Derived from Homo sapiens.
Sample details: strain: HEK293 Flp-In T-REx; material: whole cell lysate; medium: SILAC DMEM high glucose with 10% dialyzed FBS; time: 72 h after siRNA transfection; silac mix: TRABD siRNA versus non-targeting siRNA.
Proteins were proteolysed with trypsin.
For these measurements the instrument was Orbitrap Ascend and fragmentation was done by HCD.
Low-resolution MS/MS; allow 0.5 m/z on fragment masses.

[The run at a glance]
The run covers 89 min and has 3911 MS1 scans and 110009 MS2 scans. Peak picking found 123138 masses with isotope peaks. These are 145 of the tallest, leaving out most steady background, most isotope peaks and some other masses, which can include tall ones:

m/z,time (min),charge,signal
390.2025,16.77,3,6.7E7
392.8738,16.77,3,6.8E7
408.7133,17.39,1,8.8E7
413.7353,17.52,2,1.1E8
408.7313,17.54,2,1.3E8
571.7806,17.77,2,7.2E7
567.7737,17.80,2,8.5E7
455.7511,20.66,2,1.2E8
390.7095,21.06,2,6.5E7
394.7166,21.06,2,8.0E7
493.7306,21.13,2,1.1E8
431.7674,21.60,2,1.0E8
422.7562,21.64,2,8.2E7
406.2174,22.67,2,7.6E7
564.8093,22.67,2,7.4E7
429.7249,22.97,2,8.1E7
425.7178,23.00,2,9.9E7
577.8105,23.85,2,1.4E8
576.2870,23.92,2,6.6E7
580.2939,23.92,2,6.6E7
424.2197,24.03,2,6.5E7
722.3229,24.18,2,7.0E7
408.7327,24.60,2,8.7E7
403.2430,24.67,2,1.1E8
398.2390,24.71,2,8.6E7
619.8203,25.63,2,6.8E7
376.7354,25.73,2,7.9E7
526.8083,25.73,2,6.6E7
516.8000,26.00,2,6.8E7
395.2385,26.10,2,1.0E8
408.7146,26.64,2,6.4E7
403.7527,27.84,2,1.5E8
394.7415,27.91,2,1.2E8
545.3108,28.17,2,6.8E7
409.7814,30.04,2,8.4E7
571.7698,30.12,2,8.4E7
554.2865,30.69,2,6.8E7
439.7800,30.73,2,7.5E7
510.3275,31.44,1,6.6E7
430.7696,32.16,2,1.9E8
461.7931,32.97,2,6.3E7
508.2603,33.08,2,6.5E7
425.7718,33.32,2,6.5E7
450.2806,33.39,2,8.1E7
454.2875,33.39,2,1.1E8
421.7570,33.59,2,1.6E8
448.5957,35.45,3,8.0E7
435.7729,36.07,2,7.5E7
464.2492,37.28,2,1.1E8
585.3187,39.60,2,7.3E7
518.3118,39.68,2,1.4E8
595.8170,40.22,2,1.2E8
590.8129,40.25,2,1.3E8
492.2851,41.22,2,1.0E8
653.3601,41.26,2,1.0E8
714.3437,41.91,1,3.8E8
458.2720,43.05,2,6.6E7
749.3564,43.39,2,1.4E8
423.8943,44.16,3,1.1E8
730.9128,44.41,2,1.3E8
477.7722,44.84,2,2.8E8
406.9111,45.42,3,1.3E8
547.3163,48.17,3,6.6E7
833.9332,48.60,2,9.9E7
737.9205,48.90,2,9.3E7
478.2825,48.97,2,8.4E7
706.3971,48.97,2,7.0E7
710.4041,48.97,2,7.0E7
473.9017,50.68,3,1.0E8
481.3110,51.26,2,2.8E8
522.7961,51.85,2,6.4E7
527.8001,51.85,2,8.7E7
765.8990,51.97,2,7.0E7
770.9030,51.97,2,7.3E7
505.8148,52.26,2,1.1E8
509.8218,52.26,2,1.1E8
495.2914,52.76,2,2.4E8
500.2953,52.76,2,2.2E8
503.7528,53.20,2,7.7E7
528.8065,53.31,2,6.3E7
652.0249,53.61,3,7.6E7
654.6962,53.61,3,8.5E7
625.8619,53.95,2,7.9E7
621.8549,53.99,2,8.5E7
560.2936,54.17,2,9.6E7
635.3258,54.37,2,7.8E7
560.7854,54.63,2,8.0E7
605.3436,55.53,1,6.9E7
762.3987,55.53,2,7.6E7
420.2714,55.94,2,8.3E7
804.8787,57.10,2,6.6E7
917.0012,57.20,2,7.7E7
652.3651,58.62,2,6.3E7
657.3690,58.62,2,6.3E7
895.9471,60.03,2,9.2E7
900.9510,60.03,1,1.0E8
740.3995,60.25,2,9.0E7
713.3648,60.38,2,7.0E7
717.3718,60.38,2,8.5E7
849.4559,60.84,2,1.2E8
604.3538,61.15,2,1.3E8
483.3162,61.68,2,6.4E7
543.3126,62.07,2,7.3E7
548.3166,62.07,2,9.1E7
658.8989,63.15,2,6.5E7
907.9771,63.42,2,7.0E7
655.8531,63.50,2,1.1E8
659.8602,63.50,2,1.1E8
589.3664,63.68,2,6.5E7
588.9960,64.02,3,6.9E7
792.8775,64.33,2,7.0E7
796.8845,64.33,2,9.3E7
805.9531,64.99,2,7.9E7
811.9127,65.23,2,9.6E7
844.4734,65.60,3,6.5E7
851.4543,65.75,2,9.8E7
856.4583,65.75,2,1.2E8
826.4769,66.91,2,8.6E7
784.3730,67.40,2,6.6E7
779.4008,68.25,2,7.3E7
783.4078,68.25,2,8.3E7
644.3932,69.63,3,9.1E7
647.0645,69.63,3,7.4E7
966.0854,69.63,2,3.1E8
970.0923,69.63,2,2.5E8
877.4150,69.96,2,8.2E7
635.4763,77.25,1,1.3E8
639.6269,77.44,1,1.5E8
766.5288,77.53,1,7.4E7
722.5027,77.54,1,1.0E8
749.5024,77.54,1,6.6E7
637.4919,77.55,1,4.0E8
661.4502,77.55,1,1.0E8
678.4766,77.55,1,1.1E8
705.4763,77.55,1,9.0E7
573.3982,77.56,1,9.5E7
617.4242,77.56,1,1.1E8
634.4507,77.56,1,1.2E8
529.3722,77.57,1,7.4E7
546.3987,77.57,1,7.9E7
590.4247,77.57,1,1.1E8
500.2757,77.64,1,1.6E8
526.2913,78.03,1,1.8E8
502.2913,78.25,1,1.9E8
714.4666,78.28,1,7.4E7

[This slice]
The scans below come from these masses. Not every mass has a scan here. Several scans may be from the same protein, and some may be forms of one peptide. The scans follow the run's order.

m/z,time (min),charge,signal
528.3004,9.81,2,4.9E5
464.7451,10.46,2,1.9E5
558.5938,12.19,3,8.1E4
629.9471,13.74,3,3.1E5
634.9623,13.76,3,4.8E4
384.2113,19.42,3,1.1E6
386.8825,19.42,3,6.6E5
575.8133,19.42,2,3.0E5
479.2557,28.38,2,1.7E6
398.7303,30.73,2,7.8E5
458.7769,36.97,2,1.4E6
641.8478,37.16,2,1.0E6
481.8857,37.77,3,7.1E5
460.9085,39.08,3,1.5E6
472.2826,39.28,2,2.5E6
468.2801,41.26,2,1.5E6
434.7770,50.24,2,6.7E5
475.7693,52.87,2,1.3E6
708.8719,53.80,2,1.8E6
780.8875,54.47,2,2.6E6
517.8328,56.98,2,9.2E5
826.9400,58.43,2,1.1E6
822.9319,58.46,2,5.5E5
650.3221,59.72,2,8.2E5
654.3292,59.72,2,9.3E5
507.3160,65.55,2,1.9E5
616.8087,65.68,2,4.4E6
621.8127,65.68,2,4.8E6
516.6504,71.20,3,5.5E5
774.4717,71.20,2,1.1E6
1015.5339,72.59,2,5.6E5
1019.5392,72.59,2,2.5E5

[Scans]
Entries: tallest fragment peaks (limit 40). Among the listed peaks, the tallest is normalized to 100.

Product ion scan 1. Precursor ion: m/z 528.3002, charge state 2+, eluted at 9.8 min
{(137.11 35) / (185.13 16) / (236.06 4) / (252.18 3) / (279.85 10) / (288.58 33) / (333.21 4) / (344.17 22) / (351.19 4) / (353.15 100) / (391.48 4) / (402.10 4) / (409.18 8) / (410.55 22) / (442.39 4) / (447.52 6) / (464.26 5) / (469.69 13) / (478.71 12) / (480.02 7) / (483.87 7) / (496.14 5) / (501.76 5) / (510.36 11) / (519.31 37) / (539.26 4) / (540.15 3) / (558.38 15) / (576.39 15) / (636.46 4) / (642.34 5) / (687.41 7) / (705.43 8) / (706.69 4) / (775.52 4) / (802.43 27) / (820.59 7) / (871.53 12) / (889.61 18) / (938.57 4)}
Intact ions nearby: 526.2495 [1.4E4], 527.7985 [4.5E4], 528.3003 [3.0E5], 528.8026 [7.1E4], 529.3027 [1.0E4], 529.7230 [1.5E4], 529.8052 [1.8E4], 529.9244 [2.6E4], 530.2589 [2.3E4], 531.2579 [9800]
What each peak is:
185.13  y_1
576.39  y_4
288.58  y_4++
820.59  y_6
478.71  y_7++
871.53  b_7
558.38  y_4-H2O
802.43  y_6-H2O
938.57  y_7-H2O
333.21  b_3-H2O
344.17  y_5-H2O++ or b_6-H2O++
353.15  y_5++ or b_6++
519.31  p-H2O++
Rank 1: VK(+8.01)DEPQR(+10.01)R(+10.01)
Match confidence: firm
Protein: Non-histone chromosomal protein HMG-17 (HMGN2, P05204) (or a close relative)

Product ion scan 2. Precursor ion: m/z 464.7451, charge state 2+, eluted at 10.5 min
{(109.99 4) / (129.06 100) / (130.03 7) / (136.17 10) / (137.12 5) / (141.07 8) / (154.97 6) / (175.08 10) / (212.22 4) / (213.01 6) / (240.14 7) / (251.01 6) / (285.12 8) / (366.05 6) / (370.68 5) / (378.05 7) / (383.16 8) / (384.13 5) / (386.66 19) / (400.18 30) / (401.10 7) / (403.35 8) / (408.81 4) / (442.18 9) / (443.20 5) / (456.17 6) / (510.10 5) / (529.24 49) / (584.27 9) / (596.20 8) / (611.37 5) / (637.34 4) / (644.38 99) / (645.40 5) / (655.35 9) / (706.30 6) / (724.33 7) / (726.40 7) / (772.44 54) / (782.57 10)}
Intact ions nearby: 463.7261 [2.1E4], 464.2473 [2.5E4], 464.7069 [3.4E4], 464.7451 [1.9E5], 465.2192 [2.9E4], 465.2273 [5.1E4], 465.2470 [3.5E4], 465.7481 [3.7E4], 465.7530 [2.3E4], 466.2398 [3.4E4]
What each peak is:
175.08  y_1
529.24  y_4
644.38  y_5
772.44  y_6
386.66  y_6++
129.06  a_1
726.40  a_6
383.16  b_3-NH3 or y_3-NH3
400.18  y_3 or b_3
645.40  y_5 iso1
Rank 1: (+57.02)-VKDEPQR
Match confidence: good
Protein: Non-histone chromosomal protein HMG-17 (HMGN2, P05204) (or a close relative)

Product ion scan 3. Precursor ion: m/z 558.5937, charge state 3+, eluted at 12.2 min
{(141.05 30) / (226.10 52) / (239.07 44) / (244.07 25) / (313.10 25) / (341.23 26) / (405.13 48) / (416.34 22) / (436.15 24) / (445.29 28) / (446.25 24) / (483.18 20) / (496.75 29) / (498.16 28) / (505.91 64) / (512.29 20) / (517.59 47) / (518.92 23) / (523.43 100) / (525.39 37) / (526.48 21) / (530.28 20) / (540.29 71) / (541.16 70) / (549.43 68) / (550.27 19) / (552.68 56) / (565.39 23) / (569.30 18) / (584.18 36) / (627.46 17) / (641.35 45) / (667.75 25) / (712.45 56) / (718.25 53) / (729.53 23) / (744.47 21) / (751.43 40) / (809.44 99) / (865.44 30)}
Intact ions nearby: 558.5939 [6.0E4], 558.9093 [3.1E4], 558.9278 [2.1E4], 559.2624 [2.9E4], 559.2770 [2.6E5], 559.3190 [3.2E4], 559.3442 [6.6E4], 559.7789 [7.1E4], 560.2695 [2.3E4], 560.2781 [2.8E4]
What each peak is:
341.23  y_3
512.29  y_5
641.35  y_6
712.45  y_7
809.44  y_8
405.13  y_8++
744.47  y_15++
496.75  y_15+++
751.43  b_8
865.44  b_9
517.59  b_11++
667.75  b_14++
226.10  y_2 or b_5++
552.68  p-H2O+++
Rank 1: ADAGK(+8.01)EGNNPAENGDAK(+8.01)
Match confidence: firm
Protein: Non-histone chromosomal protein HMG-17 (HMGN2, P05204)

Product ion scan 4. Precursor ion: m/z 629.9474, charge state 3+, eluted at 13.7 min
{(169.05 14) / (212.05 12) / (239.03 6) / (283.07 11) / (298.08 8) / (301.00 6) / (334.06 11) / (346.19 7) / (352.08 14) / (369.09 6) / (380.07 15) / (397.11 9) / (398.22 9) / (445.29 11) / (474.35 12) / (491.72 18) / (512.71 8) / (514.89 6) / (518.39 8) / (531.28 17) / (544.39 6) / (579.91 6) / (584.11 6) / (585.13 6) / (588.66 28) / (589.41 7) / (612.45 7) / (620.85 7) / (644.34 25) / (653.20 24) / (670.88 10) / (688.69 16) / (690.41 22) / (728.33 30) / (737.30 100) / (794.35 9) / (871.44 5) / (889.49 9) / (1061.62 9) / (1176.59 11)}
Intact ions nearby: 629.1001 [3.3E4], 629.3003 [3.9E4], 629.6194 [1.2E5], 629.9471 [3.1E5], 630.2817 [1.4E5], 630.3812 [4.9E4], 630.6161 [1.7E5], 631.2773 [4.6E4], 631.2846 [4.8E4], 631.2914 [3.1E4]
What each peak is:
346.19  y_3
474.35  y_4
589.41  y_5
690.41  y_6
889.49  y_8
445.29  y_8++
1061.62  y_10
531.28  y_10++
1176.59  y_11
588.66  y_11++
653.20  y_12++
688.69  y_13++
737.30  y_14++
794.35  y_15++
579.91  y_11-H2O++
644.34  y_12-H2O++
169.05  b_2-H2O
283.07  b_3-H2O
397.11  b_4-H2O
Rank 1: EGNNPAEN(+0.98)GDAKTDQAQK
Match confidence: firm
Protein: Non-histone chromosomal protein HMG-17 (HMGN2, P05204)

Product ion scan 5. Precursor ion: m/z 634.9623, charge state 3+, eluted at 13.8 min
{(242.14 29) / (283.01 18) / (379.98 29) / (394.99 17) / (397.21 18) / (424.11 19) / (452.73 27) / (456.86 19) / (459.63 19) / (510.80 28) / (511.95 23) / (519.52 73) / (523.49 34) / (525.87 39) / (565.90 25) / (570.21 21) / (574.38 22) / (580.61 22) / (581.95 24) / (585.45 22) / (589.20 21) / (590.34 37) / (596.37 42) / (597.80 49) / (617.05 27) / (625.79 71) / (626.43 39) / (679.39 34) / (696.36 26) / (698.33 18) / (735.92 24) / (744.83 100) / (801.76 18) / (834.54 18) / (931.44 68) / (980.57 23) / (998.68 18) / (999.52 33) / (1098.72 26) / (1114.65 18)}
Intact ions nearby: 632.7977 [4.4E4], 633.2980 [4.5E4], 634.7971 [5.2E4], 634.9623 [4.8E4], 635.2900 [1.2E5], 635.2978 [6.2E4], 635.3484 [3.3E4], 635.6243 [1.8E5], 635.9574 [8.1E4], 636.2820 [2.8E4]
Against scan 4, this peptide measures about 15.04 Da heavier. Shifted by that mass, divided by the ion's charge: that scan's y_11++ to 596.37, y_13++ to 696.36, y_14++ to 744.83.
What each peak is:
698.33  y_6
834.54  y_7
510.80  y_9++
596.37  y_11++
696.36  y_13++
744.83  y_14++
735.92  y_14-H2O++
397.21  b_4-H2O
283.01  y_2 or b_3-H2O
801.76  y_15++ or b_16-H2O++
Rank 1: EGNNPAENGDAK(+8.01)TDQAQK(+8.01)
Match confidence: firm
Protein: Non-histone chromosomal protein HMG-17 (HMGN2, P05204)

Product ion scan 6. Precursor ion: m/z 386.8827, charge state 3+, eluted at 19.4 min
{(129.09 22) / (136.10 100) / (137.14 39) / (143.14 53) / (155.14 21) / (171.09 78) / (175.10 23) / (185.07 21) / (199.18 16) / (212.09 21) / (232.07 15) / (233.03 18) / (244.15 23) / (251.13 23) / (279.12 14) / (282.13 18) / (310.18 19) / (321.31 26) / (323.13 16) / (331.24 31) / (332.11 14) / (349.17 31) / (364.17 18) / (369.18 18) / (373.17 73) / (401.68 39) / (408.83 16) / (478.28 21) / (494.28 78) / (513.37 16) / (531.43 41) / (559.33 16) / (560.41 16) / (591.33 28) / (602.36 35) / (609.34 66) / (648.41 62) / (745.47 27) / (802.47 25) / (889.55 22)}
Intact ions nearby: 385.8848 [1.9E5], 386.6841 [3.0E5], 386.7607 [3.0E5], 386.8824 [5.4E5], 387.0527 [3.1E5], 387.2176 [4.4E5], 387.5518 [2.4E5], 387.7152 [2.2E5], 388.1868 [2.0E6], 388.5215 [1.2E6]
What each peak is:
155.14  y_1
212.09  y_2
349.17  y_3
175.10  y_3++
478.28  y_4
591.33  y_5
648.41  y_6
745.47  y_7
373.17  y_7++
802.47  y_8
401.68  y_8++
889.55  y_9
199.18  b_2
331.24  y_3-H2O
171.09  a_2
Rank 1: VVASGPGLEHGK(+8.01)
Match confidence: firm
Protein: Filamin-B (FLNB, O75369)

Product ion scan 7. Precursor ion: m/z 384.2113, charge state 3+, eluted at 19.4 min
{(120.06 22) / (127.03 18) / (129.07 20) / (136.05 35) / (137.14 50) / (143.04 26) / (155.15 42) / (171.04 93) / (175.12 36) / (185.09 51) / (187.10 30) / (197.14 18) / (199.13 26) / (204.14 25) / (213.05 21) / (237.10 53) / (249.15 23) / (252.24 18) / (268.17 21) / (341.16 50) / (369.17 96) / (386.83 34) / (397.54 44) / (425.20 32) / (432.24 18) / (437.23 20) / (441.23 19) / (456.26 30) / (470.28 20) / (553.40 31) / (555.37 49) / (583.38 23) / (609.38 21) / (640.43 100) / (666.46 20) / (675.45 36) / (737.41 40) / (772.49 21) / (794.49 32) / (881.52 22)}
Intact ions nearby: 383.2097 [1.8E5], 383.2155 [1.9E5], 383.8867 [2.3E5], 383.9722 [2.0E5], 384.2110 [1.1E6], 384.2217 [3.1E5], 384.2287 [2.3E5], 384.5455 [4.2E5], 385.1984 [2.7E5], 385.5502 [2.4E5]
Against scan 6, the neutral mass is about 8.01 Da lighter. Recurring here: scan 6's b_2. Moved by the same mass: that scan's y_2 to 204.14, y_3 to 341.16, y_4 to 470.28, y_5 to 583.38, y_6 to 640.43.
What each peak is:
204.14  y_2
341.16  y_3
470.28  y_4
583.38  y_5
640.43  y_6
737.41  y_7
369.17  y_7++
794.49  y_8
397.54  y_8++
881.52  y_9
441.23  y_9++
199.13  b_2
129.07  y_1-H2O
432.24  y_9-H2O++
252.24  b_3-H2O
171.04  a_2 or y_3++
Rank 1: VVASGPGLEHGK
Match confidence: firm
Protein: Filamin-B (FLNB, O75369)

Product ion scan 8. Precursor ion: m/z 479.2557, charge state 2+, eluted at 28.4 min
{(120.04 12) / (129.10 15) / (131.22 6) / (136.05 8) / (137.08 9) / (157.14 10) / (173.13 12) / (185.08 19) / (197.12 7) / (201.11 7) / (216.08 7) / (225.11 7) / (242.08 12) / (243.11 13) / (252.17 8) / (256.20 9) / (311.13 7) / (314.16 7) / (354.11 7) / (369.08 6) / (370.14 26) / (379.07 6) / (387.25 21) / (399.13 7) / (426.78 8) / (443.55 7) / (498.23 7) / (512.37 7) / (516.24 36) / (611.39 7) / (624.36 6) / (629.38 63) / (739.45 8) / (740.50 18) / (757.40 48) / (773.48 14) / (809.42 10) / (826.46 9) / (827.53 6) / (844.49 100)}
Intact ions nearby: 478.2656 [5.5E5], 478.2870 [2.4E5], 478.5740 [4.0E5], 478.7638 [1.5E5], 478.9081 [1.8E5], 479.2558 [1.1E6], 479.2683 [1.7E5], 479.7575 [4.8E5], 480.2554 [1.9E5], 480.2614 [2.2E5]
What each peak is:
185.08  y_1
256.20  y_2
387.25  y_3
516.24  y_4
629.38  y_5
757.40  y_6
844.49  y_7
201.11  b_2
773.48  b_7
498.23  y_4-H2O
611.39  y_5-H2O
739.45  y_6-H2O
826.46  y_7-H2O
311.13  b_3-H2O
173.13  a_2
370.14  y_3-NH3 or y_6-H2O++
Rank 1: ISQLEMAR(+10.01)
Match confidence: firm
Protein: Moesin (MSN, P26038)

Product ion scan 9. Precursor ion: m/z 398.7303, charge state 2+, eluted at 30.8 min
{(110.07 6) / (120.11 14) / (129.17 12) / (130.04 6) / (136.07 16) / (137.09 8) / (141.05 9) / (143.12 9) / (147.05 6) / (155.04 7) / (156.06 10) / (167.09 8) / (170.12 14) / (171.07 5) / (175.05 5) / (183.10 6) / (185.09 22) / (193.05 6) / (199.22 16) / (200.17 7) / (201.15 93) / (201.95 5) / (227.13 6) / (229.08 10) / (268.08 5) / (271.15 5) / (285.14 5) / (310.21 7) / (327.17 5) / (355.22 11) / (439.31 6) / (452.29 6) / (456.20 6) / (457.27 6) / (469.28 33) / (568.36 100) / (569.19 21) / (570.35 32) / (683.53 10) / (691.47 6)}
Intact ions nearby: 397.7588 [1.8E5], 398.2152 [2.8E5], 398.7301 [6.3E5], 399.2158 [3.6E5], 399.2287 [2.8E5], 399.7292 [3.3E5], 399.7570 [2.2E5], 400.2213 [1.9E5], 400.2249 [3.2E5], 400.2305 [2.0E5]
What each peak is:
185.09  y_1
355.22  y_3
469.28  y_4
568.36  y_5
229.08  b_2
167.09  y_1-H2O
452.29  y_4-NH3
310.21  b_3-H2O
201.15  a_2
569.19  y_5 iso1
Rank 1: DIVNGLR(+10.01)
Match confidence: firm
Protein: F-actin-capping protein subunit beta (CAPZB, P47756)

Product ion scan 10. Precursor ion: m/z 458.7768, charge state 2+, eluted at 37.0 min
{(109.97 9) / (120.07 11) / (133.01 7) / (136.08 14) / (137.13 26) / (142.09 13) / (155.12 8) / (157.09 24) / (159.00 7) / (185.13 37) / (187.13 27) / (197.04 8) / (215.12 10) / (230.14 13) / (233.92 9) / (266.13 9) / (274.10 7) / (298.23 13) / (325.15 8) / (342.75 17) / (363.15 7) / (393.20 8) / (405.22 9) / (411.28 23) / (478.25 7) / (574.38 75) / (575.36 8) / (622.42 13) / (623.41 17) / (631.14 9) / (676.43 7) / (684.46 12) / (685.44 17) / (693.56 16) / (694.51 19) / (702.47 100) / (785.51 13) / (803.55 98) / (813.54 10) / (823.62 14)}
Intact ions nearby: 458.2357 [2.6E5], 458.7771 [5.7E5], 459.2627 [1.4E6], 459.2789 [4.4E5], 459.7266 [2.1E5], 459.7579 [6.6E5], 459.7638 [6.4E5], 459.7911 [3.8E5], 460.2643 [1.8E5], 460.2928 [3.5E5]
What each peak is:
185.13  y_1
298.23  y_2
411.28  y_3
574.38  y_4
702.47  y_5
803.55  y_6
215.12  b_2
684.46  y_5-H2O
685.44  y_5-NH3
785.51  y_6-H2O
197.04  b_2-H2O
325.15  b_3-H2O
187.13  a_2
478.25  a_4
136.08  imm. Y
575.36  y_4 iso1
Rank 1: ITQYLIR(+10.01)
Match confidence: firm
Protein: Protein MAK16 homolog (MAK16, Q9BXY0)

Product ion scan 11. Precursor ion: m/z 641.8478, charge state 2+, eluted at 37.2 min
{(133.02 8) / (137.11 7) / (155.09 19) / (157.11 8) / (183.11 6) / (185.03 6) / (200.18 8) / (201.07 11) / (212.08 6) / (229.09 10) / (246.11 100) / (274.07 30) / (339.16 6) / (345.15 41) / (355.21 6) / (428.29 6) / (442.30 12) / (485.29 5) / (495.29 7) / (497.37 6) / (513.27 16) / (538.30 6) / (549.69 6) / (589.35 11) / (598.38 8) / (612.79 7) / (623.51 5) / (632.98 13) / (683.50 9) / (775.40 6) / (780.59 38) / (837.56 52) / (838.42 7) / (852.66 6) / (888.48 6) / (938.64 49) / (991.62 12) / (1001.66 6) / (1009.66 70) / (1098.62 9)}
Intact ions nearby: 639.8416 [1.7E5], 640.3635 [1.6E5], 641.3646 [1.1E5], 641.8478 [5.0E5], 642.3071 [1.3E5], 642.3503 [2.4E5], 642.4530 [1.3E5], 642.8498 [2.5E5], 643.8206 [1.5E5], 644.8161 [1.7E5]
What each peak is:
155.09  y_1
355.21  y_3
442.30  y_4
513.27  y_5
683.50  y_7
780.59  y_8
837.56  y_9
938.64  y_10
1009.66  y_11
274.07  b_2
345.15  b_3
137.11  y_1-H2O
495.29  y_5-H2O
991.62  y_11-H2O
428.29  b_4-H2O
485.29  b_5-H2O
133.02  a_1
246.11  a_2
1001.66  a_11
632.98  p-H2O++
838.42  y_9 iso1
Rank 1: C(+57.02)LATGPGIASTVK(+8.01)
Match confidence: firm
Protein: Filamin-B (FLNB, O75369)

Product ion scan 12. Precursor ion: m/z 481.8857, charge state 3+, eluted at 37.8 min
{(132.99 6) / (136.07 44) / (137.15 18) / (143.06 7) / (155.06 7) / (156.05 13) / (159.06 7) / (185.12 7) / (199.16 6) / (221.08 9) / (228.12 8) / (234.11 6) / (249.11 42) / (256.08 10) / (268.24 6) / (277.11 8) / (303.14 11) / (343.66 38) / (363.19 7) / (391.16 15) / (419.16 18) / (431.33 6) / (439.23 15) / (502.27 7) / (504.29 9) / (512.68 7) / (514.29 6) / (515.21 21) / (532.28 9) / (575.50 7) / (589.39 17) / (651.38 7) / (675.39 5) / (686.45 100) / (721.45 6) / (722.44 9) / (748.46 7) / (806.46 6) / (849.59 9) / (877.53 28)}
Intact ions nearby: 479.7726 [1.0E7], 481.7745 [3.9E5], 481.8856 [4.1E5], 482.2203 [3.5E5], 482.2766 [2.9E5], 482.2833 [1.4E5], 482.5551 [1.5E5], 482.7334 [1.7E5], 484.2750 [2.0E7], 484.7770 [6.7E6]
What each peak is:
156.05  y_1
303.14  y_2
515.21  y_4
651.38  y_5
391.16  y_6++
877.53  y_7
439.23  y_7++
512.68  y_8++
159.06  b_2
Rank 1: TGC(+57.02)TFPEK(+8.01)PDFH
Match confidence: firm
Protein: Adenosine kinase (ADK, P55263)

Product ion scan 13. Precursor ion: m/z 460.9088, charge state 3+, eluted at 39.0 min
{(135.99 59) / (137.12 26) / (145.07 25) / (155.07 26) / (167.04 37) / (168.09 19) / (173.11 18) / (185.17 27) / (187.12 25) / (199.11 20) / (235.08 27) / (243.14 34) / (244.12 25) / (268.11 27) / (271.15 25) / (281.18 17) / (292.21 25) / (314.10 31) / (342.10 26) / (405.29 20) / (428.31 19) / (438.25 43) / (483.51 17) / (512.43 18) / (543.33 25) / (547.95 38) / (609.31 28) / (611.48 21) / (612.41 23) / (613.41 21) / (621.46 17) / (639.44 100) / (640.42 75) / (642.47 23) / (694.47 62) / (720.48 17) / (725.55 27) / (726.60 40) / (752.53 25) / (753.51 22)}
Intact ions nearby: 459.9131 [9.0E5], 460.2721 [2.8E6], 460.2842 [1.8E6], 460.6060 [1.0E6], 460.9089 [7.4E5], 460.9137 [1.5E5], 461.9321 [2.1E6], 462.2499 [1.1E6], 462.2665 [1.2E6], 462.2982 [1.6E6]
What each peak is:
155.07  y_1
543.33  y_5
642.47  y_6
609.31  y_12++
314.10  b_6++
135.99  imm. Y
Rank 1: YGGPNHIVGSPFK(+8.01)
Match confidence: good
Protein: Filamin-B (FLNB, O75369)

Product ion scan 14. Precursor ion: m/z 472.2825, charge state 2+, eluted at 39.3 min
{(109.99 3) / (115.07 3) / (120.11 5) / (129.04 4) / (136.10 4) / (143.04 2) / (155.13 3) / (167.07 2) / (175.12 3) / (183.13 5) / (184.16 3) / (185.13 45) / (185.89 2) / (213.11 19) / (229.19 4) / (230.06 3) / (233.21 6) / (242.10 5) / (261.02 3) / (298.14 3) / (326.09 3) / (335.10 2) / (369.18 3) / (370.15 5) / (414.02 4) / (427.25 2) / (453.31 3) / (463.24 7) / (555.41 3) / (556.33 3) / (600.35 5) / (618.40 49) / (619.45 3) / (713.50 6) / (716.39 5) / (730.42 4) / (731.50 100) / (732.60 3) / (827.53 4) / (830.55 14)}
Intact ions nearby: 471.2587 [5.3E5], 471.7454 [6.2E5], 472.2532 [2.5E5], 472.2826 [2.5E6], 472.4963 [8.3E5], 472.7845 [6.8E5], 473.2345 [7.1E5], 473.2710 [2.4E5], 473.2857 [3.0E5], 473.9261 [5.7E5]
What each peak is:
242.10  y_2
370.15  y_3
618.40  y_5
731.50  y_6
830.55  y_7
213.11  b_2
167.07  y_1-H2O
453.31  y_4-H2O
600.35  y_5-H2O
713.50  y_6-H2O
556.33  b_5-H2O
298.14  a_3
185.13  y_1 or a_2
120.11  imm. F
619.45  y_5 iso1
732.60  y_6 iso1
Rank 1: IVIFTQGR(+10.01)
Match confidence: firm
Protein: Adenosine kinase (ADK, P55263)

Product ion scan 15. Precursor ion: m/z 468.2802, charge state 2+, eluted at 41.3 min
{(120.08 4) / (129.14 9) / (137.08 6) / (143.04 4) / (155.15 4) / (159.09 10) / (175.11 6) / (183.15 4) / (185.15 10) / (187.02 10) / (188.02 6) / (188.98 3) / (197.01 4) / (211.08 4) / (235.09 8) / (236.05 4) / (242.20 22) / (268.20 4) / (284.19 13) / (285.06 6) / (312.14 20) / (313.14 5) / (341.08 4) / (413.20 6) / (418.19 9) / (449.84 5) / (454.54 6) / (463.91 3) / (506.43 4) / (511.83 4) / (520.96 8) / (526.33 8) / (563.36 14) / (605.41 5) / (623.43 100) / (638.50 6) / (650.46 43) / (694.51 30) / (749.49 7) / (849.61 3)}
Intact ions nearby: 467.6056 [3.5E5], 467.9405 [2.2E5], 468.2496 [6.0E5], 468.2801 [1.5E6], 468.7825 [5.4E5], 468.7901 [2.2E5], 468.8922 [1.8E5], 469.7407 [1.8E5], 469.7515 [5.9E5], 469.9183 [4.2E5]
What each peak is:
185.15  y_1
284.19  y_2
413.20  y_3
526.33  y_4
623.43  y_5
312.14  y_5++
694.51  y_6
129.14  b_2
242.20  b_3
605.41  y_5-H2O
Rank 1: AGLAPLEVR(+10.01)
Match confidence: firm
Protein: Filamin-B (FLNB, O75369)

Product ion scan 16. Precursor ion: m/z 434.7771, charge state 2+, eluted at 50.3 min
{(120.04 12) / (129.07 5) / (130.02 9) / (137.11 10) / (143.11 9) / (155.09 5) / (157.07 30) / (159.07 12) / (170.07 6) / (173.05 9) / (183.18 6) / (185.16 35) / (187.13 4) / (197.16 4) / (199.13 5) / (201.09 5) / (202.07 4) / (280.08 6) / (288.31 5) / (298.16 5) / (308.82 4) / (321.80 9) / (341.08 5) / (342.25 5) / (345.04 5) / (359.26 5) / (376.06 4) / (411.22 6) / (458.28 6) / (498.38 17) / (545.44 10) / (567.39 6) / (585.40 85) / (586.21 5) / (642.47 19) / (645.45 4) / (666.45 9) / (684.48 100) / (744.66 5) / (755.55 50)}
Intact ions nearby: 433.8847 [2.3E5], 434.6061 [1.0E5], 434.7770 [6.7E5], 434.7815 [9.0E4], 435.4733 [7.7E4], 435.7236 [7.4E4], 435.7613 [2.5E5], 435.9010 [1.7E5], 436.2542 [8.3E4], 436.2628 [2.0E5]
What each peak is:
298.16  y_2
411.22  y_3
498.38  y_4
585.40  y_5
684.48  y_6
755.55  y_7
458.28  b_5
567.39  y_5-H2O
157.07  a_2
185.16  y_1 or b_2
666.45  b_7-H2O or y_6-H2O
586.21  y_5 iso1
Rank 1: LAVSSLLR(+10.01)
Match confidence: firm
Protein: Protein MON2 homolog (MON2, Q7Z3U7)

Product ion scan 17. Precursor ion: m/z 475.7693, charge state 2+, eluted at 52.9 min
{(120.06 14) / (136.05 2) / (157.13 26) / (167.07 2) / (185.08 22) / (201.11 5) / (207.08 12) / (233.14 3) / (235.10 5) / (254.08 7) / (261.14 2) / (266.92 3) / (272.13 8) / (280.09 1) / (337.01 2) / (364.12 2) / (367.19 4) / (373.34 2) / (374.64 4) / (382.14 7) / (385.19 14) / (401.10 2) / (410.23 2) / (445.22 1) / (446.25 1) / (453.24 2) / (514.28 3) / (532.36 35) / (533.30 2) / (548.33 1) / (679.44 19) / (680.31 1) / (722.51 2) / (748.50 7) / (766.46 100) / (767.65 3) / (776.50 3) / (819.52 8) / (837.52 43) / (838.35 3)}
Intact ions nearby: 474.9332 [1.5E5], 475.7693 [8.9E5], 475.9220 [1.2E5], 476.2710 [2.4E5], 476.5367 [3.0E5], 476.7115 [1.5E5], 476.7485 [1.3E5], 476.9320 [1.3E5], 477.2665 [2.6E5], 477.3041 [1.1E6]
What each peak is:
385.19  y_3
532.36  y_4
266.92  y_4++
766.46  y_6
837.52  y_7
367.19  y_3-H2O
514.28  y_4-H2O
819.52  y_7-H2O
548.33  b_5-H2O
157.13  a_2
185.08  y_1 or b_2
679.44  y_5 or b_6
120.06  imm. F
533.30  y_4 iso1
767.65  y_6 iso1
838.35  y_7 iso1
Rank 1: LASFFLSR(+10.01)
Match confidence: firm
Protein: Proline-, glutamic acid- and leucine-rich protein 1 (PELP1, Q8IZL8)

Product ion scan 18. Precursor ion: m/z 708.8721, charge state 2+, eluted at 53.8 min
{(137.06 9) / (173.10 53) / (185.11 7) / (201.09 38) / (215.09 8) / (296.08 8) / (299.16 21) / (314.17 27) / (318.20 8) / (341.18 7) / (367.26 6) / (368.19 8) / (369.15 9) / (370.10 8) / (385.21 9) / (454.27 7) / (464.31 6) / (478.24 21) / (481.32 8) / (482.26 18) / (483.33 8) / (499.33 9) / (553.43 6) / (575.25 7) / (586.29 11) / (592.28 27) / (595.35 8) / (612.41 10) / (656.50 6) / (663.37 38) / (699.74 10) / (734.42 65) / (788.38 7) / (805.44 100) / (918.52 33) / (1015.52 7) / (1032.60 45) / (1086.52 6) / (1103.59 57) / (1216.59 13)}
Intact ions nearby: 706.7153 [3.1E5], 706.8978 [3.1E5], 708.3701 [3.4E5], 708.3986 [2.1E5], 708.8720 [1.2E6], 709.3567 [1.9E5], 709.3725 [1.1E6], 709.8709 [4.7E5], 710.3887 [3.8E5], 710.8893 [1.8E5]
What each peak is:
318.20  y_2
478.24  y_3
592.28  y_4
663.37  y_5
734.42  y_6
805.44  y_7
918.52  y_8
1032.60  y_9
1103.59  y_10
1216.59  y_11
201.09  b_2
314.17  b_3
385.21  b_4
499.33  b_5
612.41  b_6
137.06  y_1-H2O
575.25  y_4-NH3
788.38  y_7-NH3
1015.52  y_9-NH3
1086.52  y_10-NH3
367.26  b_4-H2O
481.32  b_5-H2O
482.26  b_5-NH3
595.35  b_6-NH3
173.10  a_2
699.74  p-H2O++
Rank 1: SLIANLAAANC(+57.02)YK(+8.01)
Match confidence: firm
Protein: Adenosine kinase (ADK, P55263)

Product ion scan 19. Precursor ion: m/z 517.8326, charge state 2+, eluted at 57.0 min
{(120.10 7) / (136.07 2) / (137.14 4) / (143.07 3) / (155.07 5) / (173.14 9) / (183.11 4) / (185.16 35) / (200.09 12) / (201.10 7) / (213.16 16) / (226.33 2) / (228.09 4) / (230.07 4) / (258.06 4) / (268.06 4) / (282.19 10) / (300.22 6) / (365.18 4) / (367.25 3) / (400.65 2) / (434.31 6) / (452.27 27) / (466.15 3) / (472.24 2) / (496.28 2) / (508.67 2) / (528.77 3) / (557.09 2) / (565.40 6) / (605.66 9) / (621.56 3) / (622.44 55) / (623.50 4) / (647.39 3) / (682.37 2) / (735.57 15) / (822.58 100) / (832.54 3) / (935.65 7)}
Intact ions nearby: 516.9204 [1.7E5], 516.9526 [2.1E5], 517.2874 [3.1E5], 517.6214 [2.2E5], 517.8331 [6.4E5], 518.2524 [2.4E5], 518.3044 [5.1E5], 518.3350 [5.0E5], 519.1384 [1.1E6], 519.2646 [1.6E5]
What each peak is:
452.27  y_4
622.44  y_6
735.57  y_7
822.58  y_8
935.65  y_9
213.16  b_2
300.22  b_3
434.31  y_4-H2O
282.19  b_3-H2O
832.54  b_9-H2O
185.16  y_1 or a_2
623.50  y_6 iso1
Rank 1: VLSIGLPVAR(+10.01)
Match confidence: firm
Protein: Protein MON2 homolog (MON2, Q7Z3U7)

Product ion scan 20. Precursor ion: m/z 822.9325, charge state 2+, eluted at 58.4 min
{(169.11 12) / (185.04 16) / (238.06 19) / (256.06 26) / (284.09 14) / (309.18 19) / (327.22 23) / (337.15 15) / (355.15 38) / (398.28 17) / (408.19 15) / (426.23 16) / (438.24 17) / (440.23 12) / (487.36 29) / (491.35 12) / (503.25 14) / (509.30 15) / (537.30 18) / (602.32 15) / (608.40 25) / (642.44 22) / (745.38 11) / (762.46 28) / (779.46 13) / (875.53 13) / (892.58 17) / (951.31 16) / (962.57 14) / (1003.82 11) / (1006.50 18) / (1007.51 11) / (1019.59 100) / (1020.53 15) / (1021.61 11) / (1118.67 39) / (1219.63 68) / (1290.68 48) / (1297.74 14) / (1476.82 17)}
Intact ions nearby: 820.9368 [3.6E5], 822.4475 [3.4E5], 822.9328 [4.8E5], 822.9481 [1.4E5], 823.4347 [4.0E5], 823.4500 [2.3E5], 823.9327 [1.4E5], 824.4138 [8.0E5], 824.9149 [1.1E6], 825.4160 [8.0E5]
What each peak is:
487.36  y_4
602.32  y_5
762.46  y_6
875.53  y_7
962.57  y_8
1019.59  y_9
1118.67  y_10
1219.63  y_11
1290.68  y_12
1476.82  y_14
169.11  b_2
256.06  b_3
355.15  b_4
426.23  b_5
745.38  y_6-NH3
238.06  b_3-H2O
337.15  b_4-H2O
408.19  b_5-H2O
509.30  b_6-H2O
608.40  b_7-H2O
327.22  a_4
398.28  a_5
1020.53  y_9 iso1
Rank 1: APSVATVGSIC(+57.02)DLNLK
Match confidence: firm
Protein: Filamin-B (FLNB, O75369)

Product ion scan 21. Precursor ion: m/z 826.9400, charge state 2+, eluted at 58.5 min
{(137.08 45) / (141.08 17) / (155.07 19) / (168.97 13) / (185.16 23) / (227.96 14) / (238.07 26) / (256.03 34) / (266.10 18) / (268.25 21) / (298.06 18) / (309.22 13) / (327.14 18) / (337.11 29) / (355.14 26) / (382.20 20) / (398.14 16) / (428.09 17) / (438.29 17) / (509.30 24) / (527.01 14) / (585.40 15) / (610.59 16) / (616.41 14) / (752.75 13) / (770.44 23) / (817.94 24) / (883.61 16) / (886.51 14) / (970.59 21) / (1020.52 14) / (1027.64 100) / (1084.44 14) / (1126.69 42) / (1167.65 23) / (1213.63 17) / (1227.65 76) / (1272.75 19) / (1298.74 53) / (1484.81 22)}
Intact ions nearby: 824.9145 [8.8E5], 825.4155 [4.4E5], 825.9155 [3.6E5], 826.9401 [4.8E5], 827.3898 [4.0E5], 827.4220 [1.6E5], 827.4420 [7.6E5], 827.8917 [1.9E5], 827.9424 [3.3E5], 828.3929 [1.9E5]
Compared with scan 20, this peptide measures about 8.02 Da heavier. Shared peaks include scan 20's b_3 and b_4. Shifted by that mass: scan 20's y_5 to 610.59, y_8 to 970.59, y_9 to 1027.64, y_10 to 1126.69, y_11 to 1227.65.
What each peak is:
155.07  y_1
268.25  y_2
382.20  y_3
610.59  y_5
970.59  y_8
1027.64  y_9
1126.69  y_10
1227.65  y_11
1298.74  y_12
1484.81  y_14
256.03  b_3
355.14  b_4
137.08  y_1-H2O
238.07  b_3-H2O
337.11  b_4-H2O
509.30  b_6-H2O
141.08  a_2
770.44  y_6 or b_9
883.61  y_7 or b_10
817.94  p-H2O++
Rank 1: APSVATVGSIC(+57.02)DLNLK(+8.01)
Match confidence: firm
Protein: Filamin-B (FLNB, O75369)

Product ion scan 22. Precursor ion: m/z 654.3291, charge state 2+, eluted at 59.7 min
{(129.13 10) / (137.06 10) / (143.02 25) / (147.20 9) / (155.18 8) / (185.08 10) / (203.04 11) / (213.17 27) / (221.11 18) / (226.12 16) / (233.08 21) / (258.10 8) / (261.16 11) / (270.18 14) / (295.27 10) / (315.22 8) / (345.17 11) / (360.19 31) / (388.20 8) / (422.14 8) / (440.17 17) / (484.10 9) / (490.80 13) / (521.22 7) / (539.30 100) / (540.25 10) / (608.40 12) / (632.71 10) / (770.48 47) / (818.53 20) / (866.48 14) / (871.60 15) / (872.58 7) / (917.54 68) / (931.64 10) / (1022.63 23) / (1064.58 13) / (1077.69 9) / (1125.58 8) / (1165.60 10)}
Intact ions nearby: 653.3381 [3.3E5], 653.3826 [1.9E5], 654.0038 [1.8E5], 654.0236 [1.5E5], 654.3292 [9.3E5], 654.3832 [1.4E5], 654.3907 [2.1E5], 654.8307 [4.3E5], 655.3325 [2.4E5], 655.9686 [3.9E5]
What each peak is:
155.18  y_1
270.18  y_2
440.17  y_4
770.48  y_7
917.54  y_8
1064.58  y_9
1165.60  y_10
143.02  b_2
137.06  y_1-H2O
422.14  y_4-H2O
226.12  b_3-H2O
521.22  b_5-NH3
1125.58  a_11
Rank 1: AATFFGC(+57.02)IGIDK(+8.01)
Match confidence: firm
Protein: Adenosine kinase (ADK, P55263)

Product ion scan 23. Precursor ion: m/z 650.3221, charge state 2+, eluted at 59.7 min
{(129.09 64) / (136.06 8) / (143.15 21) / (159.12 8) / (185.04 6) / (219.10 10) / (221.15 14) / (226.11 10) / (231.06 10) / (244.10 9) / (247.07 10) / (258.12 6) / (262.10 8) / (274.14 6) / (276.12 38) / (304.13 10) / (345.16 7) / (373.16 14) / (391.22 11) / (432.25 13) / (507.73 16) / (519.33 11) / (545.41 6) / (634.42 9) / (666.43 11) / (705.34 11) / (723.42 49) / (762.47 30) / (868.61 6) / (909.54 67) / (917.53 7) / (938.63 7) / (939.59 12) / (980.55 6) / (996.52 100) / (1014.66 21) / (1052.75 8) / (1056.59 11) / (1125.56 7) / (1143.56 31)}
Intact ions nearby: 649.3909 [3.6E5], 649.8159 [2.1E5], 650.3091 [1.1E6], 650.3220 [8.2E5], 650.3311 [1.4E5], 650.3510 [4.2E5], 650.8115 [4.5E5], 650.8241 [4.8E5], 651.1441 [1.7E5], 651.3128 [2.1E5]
Against scan 22, this peptide measures about 8.01 Da lighter. Recurring here: scan 22's b_2. Shifted by that mass: that scan's y_2 to 262.10, y_4 to 432.25, y_7 to 762.47, y_8 to 909.54, y_9 to 1056.59.
What each peak is:
262.10  y_2
432.25  y_4
545.41  y_5
705.34  y_6
762.47  y_7
909.54  y_8
1056.59  y_9
143.15  b_2
244.10  b_3
391.22  b_4
868.61  b_8
129.09  y_1-H2O
226.11  b_3-H2O
373.16  b_4-H2O
1125.56  a_11
Rank 1: AATFFGC(+57.02)IGIDK
Match confidence: firm
Protein: Adenosine kinase (ADK, P55263)

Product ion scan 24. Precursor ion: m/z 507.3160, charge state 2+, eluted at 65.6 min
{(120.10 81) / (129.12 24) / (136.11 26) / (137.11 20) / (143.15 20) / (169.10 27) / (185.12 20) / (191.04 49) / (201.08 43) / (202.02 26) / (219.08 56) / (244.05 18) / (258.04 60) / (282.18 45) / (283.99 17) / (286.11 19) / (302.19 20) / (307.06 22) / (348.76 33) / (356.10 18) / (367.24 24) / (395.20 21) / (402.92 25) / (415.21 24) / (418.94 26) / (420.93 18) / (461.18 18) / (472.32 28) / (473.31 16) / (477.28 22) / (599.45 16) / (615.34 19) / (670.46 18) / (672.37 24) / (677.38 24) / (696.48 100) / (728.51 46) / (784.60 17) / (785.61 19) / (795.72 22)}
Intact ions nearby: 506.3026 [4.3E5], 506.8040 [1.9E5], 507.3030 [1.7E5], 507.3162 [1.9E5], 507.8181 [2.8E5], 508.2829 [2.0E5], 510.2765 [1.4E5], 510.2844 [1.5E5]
What each peak is:
302.19  y_2
599.45  y_5
696.48  y_6
348.76  y_6++
219.08  b_2
201.08  b_2-H2O
191.04  a_2
415.21  b_4 or y_3
120.10  imm. F
Rank 1: AFVPAILFK(+8.01)
Match confidence: firm
Protein: Regulator of nonsense transcripts 2 (UPF2, Q9HAU5)

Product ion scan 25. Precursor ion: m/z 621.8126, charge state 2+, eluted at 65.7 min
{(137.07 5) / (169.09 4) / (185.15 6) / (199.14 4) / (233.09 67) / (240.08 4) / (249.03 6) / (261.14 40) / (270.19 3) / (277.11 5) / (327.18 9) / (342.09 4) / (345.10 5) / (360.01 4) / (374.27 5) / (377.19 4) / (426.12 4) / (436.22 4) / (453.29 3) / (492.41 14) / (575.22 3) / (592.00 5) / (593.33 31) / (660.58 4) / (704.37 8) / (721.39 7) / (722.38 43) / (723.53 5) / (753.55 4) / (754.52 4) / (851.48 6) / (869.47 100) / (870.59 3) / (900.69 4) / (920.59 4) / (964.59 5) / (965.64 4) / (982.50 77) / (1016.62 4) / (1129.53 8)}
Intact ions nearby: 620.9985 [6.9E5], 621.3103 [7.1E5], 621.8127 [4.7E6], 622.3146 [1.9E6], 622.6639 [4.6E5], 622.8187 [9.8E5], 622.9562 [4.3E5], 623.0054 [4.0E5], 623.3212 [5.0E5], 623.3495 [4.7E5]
What each peak is:
185.15  y_1
345.10  y_2
593.33  y_4
722.38  y_5
869.47  y_6
982.50  y_7
1129.53  y_8
261.14  b_2
374.27  b_3
327.18  y_2-H2O
575.22  y_4-H2O
704.37  y_5-H2O
851.48  y_6-H2O
964.59  y_7-H2O
233.09  a_2
Rank 1: LFIFETFC(+57.02)R(+10.01)
Match confidence: firm
Protein: Eukaryotic translation initiation factor 3 subunit E (EIF3E, P60228)

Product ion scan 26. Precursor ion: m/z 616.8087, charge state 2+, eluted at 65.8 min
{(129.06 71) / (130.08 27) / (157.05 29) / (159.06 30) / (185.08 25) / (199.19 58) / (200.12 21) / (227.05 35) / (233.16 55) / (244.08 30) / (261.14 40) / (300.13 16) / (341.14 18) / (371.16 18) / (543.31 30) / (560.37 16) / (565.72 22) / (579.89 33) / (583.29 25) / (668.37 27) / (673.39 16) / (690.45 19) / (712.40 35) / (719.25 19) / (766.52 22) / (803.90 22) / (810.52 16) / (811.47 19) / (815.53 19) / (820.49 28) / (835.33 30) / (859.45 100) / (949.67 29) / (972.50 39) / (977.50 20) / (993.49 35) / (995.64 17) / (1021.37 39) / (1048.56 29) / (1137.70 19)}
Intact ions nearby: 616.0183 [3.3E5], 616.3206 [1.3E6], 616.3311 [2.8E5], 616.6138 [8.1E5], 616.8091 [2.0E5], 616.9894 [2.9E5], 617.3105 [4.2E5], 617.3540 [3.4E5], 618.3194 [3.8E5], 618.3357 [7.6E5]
Against scan 25, the neutral mass is about 10.01 Da lighter. The peaks in common include scan 25's b_2. Shifted by that mass: that scan's y_4 to 583.29, y_5 to 712.40, y_6 to 859.45, y_7 to 972.50.
What each peak is:
583.29  y_4
712.40  y_5
859.45  y_6
972.50  y_7
560.37  y_8++
261.14  b_2
157.05  y_1-H2O
233.16  a_2
Rank 1: LFIFETFC(+57.02)R
Match confidence: firm
Protein: Eukaryotic translation initiation factor 3 subunit E (EIF3E, P60228)

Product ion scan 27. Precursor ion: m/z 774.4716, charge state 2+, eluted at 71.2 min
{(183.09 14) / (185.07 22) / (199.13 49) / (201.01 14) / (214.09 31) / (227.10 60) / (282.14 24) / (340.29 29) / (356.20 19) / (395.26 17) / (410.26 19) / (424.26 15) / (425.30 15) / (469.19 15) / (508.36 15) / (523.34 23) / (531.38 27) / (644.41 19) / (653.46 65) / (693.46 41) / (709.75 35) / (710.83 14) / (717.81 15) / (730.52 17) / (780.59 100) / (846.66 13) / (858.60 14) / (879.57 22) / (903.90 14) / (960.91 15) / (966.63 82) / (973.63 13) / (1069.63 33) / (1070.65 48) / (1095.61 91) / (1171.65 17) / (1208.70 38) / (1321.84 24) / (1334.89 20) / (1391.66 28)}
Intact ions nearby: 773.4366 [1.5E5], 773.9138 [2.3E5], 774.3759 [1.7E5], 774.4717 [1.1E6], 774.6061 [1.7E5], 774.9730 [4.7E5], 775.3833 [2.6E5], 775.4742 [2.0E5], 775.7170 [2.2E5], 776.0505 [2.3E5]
What each peak is:
185.07  y_1
282.14  y_2
410.26  y_3
523.34  y_4
693.46  y_6
780.59  y_7
879.57  y_8
966.63  y_9
1095.61  y_10
1208.70  y_11
1321.84  y_12
717.81  y_13++
227.10  b_2
340.29  b_3
199.13  a_2
Rank 1: LLLLESVSGLLQPR(+10.01)
Match confidence: firm
Protein: Proline-, glutamic acid- and leucine-rich protein 1 (PELP1, Q8IZL8)

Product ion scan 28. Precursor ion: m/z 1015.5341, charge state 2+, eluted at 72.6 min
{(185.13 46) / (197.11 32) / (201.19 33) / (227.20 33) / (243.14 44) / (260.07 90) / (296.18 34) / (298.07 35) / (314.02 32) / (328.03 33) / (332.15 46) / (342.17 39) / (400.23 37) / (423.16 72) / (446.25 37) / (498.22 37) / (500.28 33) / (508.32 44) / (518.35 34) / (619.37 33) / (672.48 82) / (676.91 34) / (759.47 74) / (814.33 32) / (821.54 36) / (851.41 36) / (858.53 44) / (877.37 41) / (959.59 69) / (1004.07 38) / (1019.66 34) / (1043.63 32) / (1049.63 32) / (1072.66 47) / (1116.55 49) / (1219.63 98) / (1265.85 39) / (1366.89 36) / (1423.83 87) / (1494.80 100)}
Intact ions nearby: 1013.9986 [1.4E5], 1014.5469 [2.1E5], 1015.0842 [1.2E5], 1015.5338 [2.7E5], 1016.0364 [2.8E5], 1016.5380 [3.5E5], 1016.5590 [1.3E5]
What each peak is:
446.25  y_4
672.48  y_6
759.47  y_7
858.53  y_8
959.59  y_9
1072.66  y_10
1219.63  y_11
1366.89  y_12
1423.83  y_13
1494.80  y_14
423.16  b_3
518.35  b_4-H2O
260.07  b_2 or y_2
Rank 1: VC(+57.02)YIAGFFLTVSPESVLK
Match confidence: firm
Protein: Adenosine kinase (ADK, P55263)

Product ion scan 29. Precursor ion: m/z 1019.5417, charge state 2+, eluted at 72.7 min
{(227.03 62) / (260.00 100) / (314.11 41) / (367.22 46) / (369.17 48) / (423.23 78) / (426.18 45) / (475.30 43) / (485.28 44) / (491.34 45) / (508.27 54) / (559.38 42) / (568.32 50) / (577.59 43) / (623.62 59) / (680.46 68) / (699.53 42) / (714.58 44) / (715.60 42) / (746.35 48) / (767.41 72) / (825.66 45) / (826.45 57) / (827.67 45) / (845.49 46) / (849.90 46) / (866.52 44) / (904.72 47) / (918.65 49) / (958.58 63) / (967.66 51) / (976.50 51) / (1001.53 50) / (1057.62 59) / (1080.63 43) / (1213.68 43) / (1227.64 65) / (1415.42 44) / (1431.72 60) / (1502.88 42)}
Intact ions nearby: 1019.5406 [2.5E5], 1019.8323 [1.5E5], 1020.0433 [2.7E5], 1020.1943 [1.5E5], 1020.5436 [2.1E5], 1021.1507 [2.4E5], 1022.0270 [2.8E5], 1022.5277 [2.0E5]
Compared with scan 28, the neutral mass is about 8.02 Da heavier. The peaks in common include that scan's b_3. Shifted by that mass: scan 28's y_6 to 680.46, y_7 to 767.41, y_8 to 866.52, y_9 to 967.66, y_10 to 1080.63.
What each peak is:
367.22  y_3
680.46  y_6
767.41  y_7
866.52  y_8
967.66  y_9
1080.63  y_10
1227.64  y_11
1431.72  y_13
1502.88  y_14
260.00  b_2
423.23  b_3
958.58  b_8
Rank 1: VC(+57.02)YIAGFFLTVSPESVLK(+8.01)
Match confidence: firm
Protein: Adenosine kinase (ADK, P55263)

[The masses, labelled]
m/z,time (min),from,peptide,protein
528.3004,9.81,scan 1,VK(+8.01)DEPQR(+10.01)R(+10.01),HMGN2 (or a close relative)
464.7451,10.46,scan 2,(+57.02)-VKDEPQR,HMGN2 (or a close relative)
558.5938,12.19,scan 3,ADAGK(+8.01)EGNNPAENGDAK(+8.01),HMGN2
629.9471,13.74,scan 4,EGNNPAEN(+0.98)GDAKTDQAQK,HMGN2
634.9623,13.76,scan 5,EGNNPAENGDAK(+8.01)TDQAQK(+8.01),HMGN2
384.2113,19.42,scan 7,VVASGPGLEHGK,FLNB
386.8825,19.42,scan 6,VVASGPGLEHGK(+8.01),FLNB
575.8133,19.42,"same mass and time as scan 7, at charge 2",VVASGPGLEHGK,FLNB
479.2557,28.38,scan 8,ISQLEMAR(+10.01),MSN
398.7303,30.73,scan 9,DIVNGLR(+10.01),CAPZB
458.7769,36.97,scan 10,ITQYLIR(+10.01),MAK16
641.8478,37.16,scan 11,C(+57.02)LATGPGIASTVK(+8.01),FLNB
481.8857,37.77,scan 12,TGC(+57.02)TFPEK(+8.01)PDFH,ADK
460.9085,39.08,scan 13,YGGPNHIVGSPFK(+8.01),FLNB
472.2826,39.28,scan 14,IVIFTQGR(+10.01),ADK
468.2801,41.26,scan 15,AGLAPLEVR(+10.01),FLNB
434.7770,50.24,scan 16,LAVSSLLR(+10.01),MON2
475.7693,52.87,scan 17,LASFFLSR(+10.01),PELP1
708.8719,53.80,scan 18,SLIANLAAANC(+57.02)YK(+8.01),ADK
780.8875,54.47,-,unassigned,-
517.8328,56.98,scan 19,VLSIGLPVAR(+10.01),MON2
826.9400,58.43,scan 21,APSVATVGSIC(+57.02)DLNLK(+8.01),FLNB
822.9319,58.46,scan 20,APSVATVGSIC(+57.02)DLNLK,FLNB
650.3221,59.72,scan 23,AATFFGC(+57.02)IGIDK,ADK
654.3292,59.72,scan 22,AATFFGC(+57.02)IGIDK(+8.01),ADK
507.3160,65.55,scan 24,AFVPAILFK(+8.01),UPF2
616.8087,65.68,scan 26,LFIFETFC(+57.02)R,EIF3E
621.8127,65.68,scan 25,LFIFETFC(+57.02)R(+10.01),EIF3E
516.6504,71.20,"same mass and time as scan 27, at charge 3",LLLLESVSGLLQPR(+10.01),PELP1
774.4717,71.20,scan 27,LLLLESVSGLLQPR(+10.01),PELP1
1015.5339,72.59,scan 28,VC(+57.02)YIAGFFLTVSPESVLK,ADK
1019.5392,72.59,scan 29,VC(+57.02)YIAGFFLTVSPESVLK(+8.01),ADK

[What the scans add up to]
- Scans 1, 2, 3, 4 and 5: 4 peptides of Non-histone chromosomal protein HMG-17 (HMGN2, P05204). These scans cover residues 17-24 and 60-82 of its 90 residues. 2 of the peptides could also come from a close relative.
- Scans 6, 7, 11, 13, 15, 20 and 21: 5 peptides of Filamin-B (FLNB, O75369). These scans cover residues 1136-1147, 1450-1458, 1617-1629, 2105-2120 and 2456-2468 of its 2602 residues.
- Scans 12, 14, 18, 22, 23, 28 and 29: 5 peptides of Adenosine kinase (ADK, P55263). These scans cover residues 100-111, 150-162, 181-198, 278-285 and 351-362 of its 362 residues.
- Scans 16 and 19: 2 peptides of Protein MON2 homolog (MON2, Q7Z3U7). These scans cover residues 1461-1478 of its 1717 residues.
- Scans 17 and 27: 2 peptides of Proline-, glutamic acid- and leucine-rich protein 1 (PELP1, Q8IZL8). These scans cover residues 35-48 and 217-224 of its 1130 residues.